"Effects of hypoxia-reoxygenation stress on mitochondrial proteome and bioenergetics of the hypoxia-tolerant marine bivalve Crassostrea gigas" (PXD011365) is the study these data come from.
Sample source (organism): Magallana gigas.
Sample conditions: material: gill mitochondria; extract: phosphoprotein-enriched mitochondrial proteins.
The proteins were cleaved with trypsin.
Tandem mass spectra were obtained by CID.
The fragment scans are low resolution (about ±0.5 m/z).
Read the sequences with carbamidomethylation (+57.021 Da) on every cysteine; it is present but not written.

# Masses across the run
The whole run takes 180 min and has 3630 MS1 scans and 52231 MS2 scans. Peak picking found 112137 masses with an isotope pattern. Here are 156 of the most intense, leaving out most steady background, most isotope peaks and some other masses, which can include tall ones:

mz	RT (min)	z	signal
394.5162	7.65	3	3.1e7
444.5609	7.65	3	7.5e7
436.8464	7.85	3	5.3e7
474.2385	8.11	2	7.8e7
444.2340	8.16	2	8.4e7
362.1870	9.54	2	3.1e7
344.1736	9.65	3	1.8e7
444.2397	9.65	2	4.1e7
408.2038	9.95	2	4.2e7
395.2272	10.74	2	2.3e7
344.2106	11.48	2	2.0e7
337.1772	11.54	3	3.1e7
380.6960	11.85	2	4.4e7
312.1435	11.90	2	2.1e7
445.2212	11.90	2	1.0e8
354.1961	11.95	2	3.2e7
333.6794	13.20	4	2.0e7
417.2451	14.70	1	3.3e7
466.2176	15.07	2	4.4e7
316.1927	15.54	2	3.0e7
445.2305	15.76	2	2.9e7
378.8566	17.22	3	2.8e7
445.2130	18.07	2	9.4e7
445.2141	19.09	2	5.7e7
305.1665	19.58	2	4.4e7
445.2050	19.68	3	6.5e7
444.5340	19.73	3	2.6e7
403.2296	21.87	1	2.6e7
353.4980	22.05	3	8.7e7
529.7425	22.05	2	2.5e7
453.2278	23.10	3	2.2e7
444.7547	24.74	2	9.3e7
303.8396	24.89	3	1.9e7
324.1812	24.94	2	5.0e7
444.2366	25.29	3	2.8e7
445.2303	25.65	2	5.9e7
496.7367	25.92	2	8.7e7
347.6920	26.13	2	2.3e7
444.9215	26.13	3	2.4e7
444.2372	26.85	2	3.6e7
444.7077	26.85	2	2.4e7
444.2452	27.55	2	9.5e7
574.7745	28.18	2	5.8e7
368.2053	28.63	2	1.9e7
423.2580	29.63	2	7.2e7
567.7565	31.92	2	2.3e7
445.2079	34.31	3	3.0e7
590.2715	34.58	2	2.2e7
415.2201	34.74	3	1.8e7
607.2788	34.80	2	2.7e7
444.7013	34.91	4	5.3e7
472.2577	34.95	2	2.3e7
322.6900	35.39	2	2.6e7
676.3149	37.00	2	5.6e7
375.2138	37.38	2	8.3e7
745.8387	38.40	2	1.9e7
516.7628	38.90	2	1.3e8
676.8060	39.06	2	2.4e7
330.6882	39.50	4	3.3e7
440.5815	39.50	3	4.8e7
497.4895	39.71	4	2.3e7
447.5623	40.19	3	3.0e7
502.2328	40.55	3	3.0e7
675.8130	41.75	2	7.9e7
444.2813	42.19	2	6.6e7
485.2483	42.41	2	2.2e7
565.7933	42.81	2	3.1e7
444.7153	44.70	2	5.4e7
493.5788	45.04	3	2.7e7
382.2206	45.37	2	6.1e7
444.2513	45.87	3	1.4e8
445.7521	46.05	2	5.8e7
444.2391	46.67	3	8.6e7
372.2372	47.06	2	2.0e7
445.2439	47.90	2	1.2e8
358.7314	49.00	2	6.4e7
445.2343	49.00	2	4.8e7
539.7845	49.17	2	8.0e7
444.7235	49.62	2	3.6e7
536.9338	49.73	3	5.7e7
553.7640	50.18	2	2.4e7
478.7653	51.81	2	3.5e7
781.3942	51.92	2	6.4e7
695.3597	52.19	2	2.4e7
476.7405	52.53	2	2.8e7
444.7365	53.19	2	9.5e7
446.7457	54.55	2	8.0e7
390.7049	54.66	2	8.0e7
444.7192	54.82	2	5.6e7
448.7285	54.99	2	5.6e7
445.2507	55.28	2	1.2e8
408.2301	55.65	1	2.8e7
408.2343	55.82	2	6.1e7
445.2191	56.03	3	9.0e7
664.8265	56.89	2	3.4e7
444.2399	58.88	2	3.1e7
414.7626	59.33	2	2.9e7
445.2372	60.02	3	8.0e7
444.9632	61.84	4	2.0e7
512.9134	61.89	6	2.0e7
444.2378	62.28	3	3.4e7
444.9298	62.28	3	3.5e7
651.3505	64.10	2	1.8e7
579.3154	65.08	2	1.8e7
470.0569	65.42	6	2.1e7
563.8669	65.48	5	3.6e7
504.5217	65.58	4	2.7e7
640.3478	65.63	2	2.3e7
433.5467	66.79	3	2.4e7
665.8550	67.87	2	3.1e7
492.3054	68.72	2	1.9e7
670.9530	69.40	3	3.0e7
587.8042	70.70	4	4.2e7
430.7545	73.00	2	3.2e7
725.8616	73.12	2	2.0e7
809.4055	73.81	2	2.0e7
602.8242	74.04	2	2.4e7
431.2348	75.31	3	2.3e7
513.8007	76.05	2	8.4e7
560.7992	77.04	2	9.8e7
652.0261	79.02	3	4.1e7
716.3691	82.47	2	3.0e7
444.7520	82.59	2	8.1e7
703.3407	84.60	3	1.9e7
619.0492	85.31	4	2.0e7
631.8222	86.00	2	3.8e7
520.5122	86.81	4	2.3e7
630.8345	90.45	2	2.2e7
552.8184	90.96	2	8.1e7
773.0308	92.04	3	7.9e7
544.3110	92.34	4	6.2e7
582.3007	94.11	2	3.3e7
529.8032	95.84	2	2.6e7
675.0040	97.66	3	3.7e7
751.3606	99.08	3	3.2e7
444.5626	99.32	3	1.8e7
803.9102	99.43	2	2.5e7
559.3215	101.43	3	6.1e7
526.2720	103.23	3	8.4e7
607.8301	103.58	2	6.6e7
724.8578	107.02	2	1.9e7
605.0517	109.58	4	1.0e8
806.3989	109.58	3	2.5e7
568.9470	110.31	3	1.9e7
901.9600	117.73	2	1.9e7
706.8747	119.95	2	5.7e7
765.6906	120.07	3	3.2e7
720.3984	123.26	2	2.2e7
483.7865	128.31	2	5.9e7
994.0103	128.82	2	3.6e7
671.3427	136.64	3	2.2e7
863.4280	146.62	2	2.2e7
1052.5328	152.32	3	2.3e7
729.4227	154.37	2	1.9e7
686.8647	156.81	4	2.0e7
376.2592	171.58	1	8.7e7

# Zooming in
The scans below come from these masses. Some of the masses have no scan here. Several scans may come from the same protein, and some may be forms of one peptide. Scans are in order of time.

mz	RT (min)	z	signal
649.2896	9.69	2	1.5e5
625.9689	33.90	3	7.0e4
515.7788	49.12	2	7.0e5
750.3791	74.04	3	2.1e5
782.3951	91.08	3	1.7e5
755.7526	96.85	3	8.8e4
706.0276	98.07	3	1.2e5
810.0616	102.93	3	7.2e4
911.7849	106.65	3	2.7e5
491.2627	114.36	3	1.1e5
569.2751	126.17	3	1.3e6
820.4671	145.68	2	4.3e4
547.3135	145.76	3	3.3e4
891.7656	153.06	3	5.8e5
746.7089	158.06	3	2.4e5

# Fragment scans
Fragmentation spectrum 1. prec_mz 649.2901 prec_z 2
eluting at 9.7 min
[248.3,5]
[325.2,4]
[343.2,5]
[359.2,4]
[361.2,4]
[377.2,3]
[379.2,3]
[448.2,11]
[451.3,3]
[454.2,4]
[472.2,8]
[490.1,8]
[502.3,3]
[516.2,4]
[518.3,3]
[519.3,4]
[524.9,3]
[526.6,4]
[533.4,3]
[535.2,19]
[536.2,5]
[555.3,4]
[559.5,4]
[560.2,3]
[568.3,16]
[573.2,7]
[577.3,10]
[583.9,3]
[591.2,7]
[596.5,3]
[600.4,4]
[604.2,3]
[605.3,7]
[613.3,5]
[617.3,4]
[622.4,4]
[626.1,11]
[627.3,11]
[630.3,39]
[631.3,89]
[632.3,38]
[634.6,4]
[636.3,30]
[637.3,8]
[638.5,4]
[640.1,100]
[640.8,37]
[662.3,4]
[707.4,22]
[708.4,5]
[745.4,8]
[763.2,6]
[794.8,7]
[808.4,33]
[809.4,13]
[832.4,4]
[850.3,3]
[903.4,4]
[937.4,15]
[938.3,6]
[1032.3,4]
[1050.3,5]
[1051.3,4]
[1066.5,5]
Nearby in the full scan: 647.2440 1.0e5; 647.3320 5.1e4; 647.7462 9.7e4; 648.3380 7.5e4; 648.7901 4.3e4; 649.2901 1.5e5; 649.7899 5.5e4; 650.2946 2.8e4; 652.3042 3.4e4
Possible sequences: {"SGSEETATSAETK": "very high, 99%"}
Ion assignments:
343.2 b4-18
361.2 b4
377.2 y3
448.2 y4
472.2 b5-18
490.1 b5
518.3 y5-17
535.2 y5
536.2 y5 isotope
568.3 y11-18^2
573.2 b6-18
577.3 y11^2
591.2 b6
636.3 y6
637.3 y6 isotope
640.1 precursor-18^2
662.3 b7
707.4 y7
708.4 y7 isotope
745.4 b8-18
763.2 b8
808.4 y8
809.4 y8 isotope
850.3 b9
903.4 b10-18
937.4 y9
938.3 y9 isotope
1032.3 b11-18
1066.5 y10

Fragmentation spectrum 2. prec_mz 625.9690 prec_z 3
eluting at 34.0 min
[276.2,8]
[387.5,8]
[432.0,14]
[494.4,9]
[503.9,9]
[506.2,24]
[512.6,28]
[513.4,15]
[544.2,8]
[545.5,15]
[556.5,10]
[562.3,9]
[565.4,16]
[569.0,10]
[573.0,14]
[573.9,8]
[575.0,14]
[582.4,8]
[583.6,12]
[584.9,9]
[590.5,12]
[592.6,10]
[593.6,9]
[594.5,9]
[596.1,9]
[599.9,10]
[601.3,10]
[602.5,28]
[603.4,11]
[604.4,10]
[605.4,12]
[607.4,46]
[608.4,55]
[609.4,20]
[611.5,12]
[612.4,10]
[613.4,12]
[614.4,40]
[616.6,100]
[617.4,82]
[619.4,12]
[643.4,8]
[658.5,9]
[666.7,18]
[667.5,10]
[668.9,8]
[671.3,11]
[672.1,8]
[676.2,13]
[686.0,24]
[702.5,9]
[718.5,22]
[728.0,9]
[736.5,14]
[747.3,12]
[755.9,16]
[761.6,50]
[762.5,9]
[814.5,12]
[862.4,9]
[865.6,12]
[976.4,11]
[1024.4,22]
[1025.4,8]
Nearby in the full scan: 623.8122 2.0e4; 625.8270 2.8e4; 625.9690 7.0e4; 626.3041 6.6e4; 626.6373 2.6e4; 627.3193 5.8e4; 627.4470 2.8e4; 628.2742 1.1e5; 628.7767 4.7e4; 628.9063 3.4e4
Possible sequences: {"KLDASQEQNDQITEEK": "very high, 99%"}
Ion assignments:
276.2 y2
506.2 y4
565.4 b10^2
601.3 y5-18
608.4 y10-18^2
619.4 y5
643.4 b6
686.0 b12^2
736.5 b13^2
747.3 y6
862.4 y7
865.6 b15^2 or y15-18^2
976.4 y8

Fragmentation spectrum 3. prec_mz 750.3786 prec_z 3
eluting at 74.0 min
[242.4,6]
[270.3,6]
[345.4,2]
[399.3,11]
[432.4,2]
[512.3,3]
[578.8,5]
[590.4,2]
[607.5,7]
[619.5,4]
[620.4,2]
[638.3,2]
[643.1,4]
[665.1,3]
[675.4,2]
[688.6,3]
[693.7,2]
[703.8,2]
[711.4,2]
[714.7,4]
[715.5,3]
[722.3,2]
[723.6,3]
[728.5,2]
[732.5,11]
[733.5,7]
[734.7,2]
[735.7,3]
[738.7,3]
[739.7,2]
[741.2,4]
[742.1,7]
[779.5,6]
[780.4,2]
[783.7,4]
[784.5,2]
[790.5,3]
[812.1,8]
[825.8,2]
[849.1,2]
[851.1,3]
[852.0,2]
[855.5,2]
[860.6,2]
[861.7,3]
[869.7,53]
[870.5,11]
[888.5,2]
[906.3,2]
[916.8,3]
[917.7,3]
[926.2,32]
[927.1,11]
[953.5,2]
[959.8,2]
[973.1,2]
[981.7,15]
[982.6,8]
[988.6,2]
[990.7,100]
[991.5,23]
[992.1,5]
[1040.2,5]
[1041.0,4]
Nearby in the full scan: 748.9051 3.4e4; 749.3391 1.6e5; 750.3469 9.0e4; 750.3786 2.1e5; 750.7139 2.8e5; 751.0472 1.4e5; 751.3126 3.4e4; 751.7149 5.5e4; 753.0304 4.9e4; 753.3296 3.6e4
Possible sequences: not identified

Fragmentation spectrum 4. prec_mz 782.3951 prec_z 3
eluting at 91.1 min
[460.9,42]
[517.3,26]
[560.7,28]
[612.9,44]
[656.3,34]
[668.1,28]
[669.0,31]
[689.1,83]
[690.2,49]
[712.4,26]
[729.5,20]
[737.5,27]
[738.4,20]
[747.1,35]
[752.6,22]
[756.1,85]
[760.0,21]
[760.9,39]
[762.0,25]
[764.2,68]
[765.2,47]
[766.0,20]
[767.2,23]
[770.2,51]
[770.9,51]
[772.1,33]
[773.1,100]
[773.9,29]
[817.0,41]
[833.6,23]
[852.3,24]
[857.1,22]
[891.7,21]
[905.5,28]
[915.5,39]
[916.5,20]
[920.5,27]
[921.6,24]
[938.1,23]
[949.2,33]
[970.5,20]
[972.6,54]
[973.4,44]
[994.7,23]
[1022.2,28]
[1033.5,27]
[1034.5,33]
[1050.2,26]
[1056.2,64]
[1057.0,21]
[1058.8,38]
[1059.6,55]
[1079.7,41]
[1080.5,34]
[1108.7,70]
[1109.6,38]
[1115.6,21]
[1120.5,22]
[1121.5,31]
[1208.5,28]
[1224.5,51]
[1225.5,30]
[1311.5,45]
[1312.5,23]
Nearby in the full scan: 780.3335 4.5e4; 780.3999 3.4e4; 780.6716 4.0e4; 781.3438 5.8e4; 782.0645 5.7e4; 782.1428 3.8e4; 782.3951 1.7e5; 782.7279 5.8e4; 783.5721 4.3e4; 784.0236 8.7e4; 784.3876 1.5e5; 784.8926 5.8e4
Possible sequences: no confident match

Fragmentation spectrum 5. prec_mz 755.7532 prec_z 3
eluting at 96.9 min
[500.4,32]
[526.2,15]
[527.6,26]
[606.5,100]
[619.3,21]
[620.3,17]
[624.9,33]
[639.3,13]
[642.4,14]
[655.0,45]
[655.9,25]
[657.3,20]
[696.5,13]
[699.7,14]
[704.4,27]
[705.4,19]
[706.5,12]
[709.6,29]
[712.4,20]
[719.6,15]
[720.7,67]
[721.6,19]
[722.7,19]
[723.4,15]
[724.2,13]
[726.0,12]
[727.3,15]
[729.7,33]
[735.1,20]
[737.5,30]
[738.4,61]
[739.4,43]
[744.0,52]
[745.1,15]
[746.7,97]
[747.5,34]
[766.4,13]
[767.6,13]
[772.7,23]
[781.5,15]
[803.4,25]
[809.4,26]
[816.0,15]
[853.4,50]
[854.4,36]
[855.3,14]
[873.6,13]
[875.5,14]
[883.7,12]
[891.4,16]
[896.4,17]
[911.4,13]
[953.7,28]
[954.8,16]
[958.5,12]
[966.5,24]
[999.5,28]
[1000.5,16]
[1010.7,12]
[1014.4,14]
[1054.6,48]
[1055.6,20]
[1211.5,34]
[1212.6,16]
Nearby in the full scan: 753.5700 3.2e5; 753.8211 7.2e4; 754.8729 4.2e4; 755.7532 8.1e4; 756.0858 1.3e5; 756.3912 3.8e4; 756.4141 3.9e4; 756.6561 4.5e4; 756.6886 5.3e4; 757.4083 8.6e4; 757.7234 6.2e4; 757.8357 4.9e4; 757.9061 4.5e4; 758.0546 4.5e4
Possible sequences: {"KVIQQVLSGTPDPVVSEIEAR": "high, 90%"}
Ion assignments:
500.4 y9^2
606.5 y11^2
624.9 b12-18^2
696.5 b6
704.4 y6
781.5 b15^2 or a7
803.4 y7
809.4 b7
896.4 b8
953.7 b9
954.8 b9 isotope
999.5 y9
1000.5 y9 isotope
1010.7 b19^2 or y19-18^2
1054.6 b10
1055.6 b10 isotope
1211.5 y11
1212.6 y11 isotope

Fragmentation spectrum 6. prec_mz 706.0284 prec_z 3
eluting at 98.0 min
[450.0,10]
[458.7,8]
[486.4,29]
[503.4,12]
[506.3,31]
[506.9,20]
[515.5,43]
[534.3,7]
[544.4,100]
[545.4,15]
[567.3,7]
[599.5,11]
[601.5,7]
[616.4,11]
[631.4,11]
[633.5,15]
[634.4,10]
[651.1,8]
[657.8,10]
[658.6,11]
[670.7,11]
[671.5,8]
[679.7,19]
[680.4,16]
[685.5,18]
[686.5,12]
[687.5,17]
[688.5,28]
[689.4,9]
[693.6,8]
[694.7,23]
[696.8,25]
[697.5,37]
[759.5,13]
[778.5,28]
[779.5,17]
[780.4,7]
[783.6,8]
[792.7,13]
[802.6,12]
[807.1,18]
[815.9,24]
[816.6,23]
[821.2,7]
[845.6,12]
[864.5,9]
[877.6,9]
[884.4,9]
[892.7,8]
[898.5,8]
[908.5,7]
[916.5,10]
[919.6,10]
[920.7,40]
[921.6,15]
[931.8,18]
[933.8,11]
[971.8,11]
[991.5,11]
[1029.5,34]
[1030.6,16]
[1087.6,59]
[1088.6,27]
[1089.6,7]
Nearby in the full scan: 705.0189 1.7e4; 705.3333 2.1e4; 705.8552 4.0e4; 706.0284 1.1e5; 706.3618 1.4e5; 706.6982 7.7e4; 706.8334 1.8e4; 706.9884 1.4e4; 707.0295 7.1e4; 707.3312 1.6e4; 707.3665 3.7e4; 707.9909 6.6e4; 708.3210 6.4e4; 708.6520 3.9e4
Possible sequences: {"SRPTLMETLPACCLPITR": "very high, 99%"}
Ion assignments:
458.7 b8^2
486.4 y4
506.3 b9-18^2
515.5 b9^2
544.4 y9^2
599.5 y5 or b11^2
679.7 b12^2
759.5 y6 or b13^2
815.9 b14^2
864.5 b15^2
898.5 b8-18
916.5 b8
919.6 y7
920.7 b16^2
971.8 b17^2
1029.5 b9
1030.6 b9 isotope
1087.6 y9
1088.6 y9 isotope

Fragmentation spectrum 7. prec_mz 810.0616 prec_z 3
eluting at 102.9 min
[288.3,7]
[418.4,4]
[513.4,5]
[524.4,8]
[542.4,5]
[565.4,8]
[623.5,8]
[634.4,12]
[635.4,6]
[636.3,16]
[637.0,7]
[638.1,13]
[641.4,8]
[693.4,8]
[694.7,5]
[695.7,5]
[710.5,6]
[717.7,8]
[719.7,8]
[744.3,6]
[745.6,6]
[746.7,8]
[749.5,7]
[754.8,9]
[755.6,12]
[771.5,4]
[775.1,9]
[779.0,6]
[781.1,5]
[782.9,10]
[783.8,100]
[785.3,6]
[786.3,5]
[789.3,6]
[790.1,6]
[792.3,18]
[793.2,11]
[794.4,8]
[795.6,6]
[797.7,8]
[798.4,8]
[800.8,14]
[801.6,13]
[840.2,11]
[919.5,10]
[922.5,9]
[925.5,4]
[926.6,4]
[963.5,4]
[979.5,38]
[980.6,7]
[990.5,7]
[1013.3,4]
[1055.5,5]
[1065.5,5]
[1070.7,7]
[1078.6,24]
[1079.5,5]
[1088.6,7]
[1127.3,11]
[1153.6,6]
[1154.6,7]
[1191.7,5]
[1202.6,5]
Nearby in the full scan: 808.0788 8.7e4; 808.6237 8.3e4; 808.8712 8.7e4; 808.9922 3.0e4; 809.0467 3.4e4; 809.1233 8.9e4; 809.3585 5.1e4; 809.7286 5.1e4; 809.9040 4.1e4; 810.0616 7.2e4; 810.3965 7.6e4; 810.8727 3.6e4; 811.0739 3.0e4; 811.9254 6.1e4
Possible sequences: {"NLHVIGDPTNNVYALGDCADIR selected as M+1": "low, 60%", "N(deam)LHVIGDPTNNVYALGDCADIR": "very low, 10%", "NLHVIGDPTN(deam)NVYALGDCADIR": "very low, 5%", "NLHVIGDPTNN(deam)VYALGDCADIR": "very low, 5%", "anything else": "very low, 20%"}
Ion assignments (best match):
288.3 y2
634.4 y5 or b6
638.1 b12^2
719.7 b13^2
754.8 b14^2
840.2 b16^2 or y15^2
919.5 y8
990.5 y9
1013.3 b19^2
1070.7 b20^2
1127.3 b21^2
1153.6 y10

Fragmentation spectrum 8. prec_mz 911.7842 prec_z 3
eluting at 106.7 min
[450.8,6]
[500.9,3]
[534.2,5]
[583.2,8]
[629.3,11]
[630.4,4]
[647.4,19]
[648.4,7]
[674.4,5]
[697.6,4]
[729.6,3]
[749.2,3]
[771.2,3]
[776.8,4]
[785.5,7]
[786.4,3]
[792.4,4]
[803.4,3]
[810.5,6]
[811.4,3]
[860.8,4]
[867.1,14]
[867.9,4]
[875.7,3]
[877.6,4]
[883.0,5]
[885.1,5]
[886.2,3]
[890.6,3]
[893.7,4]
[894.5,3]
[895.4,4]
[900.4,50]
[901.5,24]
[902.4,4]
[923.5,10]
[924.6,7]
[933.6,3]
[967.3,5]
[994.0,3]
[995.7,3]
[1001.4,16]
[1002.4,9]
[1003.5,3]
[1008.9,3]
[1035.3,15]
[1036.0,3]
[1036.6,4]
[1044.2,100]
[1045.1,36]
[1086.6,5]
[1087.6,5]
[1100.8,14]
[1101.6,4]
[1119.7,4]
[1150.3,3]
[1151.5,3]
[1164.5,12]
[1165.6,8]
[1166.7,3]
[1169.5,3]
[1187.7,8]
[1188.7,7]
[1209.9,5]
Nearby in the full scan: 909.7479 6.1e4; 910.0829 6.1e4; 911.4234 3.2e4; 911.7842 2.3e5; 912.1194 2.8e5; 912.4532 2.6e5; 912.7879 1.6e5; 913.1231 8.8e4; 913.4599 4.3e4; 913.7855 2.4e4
Possible sequences: unassigned

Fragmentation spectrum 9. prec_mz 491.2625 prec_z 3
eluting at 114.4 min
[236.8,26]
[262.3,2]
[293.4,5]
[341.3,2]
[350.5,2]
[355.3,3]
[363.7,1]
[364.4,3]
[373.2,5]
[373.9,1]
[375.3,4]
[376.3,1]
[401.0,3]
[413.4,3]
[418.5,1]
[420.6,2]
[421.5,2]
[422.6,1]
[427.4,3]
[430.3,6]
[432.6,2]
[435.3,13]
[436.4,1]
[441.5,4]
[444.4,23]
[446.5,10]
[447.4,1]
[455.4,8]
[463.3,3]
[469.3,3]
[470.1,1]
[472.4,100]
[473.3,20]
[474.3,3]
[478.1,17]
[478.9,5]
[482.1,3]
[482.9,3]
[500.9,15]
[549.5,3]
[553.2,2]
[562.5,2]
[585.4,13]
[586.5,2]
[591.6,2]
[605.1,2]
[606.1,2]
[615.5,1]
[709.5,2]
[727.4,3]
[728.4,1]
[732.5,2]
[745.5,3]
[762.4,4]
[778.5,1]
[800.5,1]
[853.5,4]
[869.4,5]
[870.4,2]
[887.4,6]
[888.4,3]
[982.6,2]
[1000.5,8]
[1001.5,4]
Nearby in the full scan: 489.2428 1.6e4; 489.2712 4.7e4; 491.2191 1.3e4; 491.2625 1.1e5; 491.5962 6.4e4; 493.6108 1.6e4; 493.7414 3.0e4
Possible sequences: {"ELHSLFCLPLSR": "very high, 99%"}
Ion assignments:
236.8 y4^2
262.3 y2
355.3 b6-18^2
373.2 y6^2
375.3 y3
376.3 y3 isotope
435.3 b7-18^2
444.4 b7^2
472.4 y4
473.3 y4 isotope
500.9 b8^2
549.5 b9^2
585.4 y5
586.5 y5 isotope
727.4 b6
728.4 b6 isotope
745.5 y6
869.4 b7-18
870.4 b7-18 isotope
887.4 b7
888.4 b7 isotope
1000.5 b8
1001.5 b8 isotope

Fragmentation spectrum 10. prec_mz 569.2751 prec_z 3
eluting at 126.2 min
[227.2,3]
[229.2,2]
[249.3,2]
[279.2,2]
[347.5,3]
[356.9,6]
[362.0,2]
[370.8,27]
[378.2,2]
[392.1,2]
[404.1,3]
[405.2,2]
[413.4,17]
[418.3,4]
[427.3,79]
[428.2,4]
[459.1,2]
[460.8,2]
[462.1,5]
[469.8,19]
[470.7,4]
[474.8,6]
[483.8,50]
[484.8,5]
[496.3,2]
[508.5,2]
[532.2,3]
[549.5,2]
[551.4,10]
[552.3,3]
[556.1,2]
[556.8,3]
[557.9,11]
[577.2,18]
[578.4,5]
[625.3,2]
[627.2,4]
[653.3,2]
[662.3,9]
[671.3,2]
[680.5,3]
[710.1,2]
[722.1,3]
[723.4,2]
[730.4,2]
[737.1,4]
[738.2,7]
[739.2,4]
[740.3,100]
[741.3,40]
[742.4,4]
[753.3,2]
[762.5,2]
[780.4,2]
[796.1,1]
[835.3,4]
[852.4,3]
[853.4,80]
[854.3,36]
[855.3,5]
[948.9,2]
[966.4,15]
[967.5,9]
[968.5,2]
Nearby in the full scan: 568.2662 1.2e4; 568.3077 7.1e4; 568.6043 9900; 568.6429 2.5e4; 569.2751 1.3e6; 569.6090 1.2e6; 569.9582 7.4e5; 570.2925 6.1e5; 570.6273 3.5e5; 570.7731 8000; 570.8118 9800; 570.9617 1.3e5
Possible sequences: no peptide assigned

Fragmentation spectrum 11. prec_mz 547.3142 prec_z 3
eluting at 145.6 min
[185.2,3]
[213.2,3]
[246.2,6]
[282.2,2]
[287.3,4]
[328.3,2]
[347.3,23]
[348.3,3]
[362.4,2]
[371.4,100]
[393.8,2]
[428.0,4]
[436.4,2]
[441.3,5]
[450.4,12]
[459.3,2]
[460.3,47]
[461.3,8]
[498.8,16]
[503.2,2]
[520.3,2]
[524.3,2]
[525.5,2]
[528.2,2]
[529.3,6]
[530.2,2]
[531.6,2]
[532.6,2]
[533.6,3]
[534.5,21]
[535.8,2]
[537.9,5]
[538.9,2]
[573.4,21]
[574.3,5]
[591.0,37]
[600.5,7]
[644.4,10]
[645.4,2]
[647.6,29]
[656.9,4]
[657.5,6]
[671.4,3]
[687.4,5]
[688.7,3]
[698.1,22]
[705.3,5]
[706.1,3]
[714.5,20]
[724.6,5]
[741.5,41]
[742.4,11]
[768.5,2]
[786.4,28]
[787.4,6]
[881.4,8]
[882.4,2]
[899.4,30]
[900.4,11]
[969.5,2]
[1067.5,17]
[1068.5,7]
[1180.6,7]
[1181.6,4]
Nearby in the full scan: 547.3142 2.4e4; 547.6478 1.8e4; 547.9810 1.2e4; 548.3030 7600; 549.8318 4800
Possible sequences: {"VIDITEDLPALITAR": "very high, 99%"}
Ion assignments:
185.2 a2
213.2 b2
246.2 y2
287.3 y5^2
328.3 b3
347.3 y3
371.4 y7^2
393.8 b7^2
428.0 y8^2
441.3 b4
450.4 b8^2
460.3 y4
461.3 y4 isotope
498.8 b9^2
524.3 b5-18
534.5 b10^2
573.4 y5
574.3 y5 isotope
591.0 b11^2
600.5 y11^2
644.4 y6
645.4 y6 isotope
647.6 b12^2
656.9 y12^2
671.4 b6
698.1 b13^2
714.5 y13^2
741.5 y7
742.4 y7 isotope
786.4 b7
787.4 b7 isotope
881.4 b8-18
882.4 b8-18 isotope
899.4 b8
900.4 b8 isotope
969.5 y9
1067.5 b10
1068.5 b10 isotope
1180.6 b11
1181.6 b11 isotope

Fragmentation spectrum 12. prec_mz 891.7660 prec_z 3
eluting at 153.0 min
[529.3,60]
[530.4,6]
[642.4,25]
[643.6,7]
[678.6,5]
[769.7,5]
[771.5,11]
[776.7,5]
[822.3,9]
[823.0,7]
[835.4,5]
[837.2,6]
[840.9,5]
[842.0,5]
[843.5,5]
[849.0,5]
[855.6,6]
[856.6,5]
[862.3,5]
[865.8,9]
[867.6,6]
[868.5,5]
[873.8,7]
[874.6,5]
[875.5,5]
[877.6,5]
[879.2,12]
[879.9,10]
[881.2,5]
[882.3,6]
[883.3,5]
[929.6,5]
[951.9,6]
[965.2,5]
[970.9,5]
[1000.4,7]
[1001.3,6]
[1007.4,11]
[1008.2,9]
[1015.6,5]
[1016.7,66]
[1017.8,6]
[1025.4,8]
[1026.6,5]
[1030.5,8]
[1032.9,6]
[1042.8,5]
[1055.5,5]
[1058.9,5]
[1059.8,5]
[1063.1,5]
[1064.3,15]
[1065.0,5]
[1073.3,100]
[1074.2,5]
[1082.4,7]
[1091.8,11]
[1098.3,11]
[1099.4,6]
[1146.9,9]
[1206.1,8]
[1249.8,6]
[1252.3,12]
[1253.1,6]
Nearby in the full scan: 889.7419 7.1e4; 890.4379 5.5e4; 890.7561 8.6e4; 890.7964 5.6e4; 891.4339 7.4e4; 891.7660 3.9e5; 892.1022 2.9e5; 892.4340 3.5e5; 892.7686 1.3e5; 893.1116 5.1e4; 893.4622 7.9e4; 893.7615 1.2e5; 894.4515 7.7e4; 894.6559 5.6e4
Possible sequences: {"ESLLGEENKGFYYLMQELPQER": "high, 90%"}
Ion assignments:
529.3 y4
530.4 y4 isotope
642.4 y5
643.6 y5 isotope
771.5 y6
822.3 b14^2
879.2 b15-18^2
1016.7 b17^2
1030.5 y8
1064.3 b18-18^2
1073.3 b18^2

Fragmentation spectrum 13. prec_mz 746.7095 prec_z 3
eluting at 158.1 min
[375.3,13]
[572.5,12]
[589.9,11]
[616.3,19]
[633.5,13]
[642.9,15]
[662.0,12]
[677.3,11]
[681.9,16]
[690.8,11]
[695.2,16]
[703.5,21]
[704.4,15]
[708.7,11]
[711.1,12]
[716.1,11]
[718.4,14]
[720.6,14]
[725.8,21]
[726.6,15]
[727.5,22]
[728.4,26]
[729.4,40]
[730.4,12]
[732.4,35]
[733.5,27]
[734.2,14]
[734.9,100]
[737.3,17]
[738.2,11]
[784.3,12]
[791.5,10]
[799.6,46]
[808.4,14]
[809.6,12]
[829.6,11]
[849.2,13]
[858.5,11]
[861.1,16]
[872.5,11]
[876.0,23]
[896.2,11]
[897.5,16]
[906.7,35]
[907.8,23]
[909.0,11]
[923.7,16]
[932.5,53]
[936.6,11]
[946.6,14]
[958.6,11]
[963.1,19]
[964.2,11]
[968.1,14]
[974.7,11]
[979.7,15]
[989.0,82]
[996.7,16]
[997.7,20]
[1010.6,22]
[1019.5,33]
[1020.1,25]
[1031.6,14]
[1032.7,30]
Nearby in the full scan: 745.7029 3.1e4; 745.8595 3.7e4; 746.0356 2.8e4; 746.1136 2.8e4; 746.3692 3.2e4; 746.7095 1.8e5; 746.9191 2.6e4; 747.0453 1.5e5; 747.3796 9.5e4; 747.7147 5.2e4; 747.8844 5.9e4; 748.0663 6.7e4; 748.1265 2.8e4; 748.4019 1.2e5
Possible sequences: {"SVED(me)EIDKTFDSLEQIISR": "low, 40%", "SVE(me)DEIDKTFDSLEQIISR": "very low, 25%", "SVEDEIDKTFD(me)SLEQIISR": "very low, 10%", "SVEDEID(me)KTFDSLEQIISR": "very low, 5%", "anything else": "very low, 20%"}
Ion assignments (best match):
375.3 y3
589.9 b10^2
616.3 y5
690.8 b12^2
727.5 y6-18
858.5 y7
876.0 b15^2
897.5 y15^2
932.5 b16^2
989.0 b17^2
1031.6 b9
1032.7 b18^2

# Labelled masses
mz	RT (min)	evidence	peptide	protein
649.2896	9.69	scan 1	SGSEETATSAETK	protein-serine/threonine phosphatase (A0A8W8JVV3)
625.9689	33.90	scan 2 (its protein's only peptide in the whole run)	KLDASQEQNDQITEEK	CAP-Gly domain-containing protein (A0A8W8JZX1) (rests on one peptide)
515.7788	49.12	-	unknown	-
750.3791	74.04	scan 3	unknown	-
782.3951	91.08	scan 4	unknown	-
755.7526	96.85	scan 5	KVIQQVLSGTPDPVVSEIEAR	Fibronectin type-III domain-containing protein (A0A8W8IRA3)
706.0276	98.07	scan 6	SRPTLMETLPACCLPITR	Sodium/hydrogen exchanger 9 (K1RK09)
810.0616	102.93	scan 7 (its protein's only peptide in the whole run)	NLHVIGDPTNNVYALGDCADIR selected as M+1 (uncertain)	NADH dehydrogenase (A0A8W8KDS5) (rests on one peptide)
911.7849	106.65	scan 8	unknown	-
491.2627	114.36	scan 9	ELHSLFCLPLSR	Ufm1-specific protease 2 (A0A8W8L371)
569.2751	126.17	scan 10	unknown	-
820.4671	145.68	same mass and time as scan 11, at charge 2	VIDITEDLPALITAR	Ufm1-specific protease 2 (A0A8W8L371)
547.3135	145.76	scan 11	VIDITEDLPALITAR	Ufm1-specific protease 2 (A0A8W8L371)
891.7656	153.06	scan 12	ESLLGEENKGFYYLMQELPQER	Long-chain specific acyl-CoA dehydrogenase, mitochondrial (K1RDF6)
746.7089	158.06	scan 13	SVED(me)EIDKTFDSLEQIISR (only a guess)	E3 ubiquitin-protein ligase TRIM33 (K1QB30), if the peptide is right

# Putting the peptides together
- Scans 9 and 11: 2 peptides of Ufm1-specific protease 2 (A0A8W8L371, Magallana gigas). These scans cover residues 131-145 and 356-367 of its 596 residues.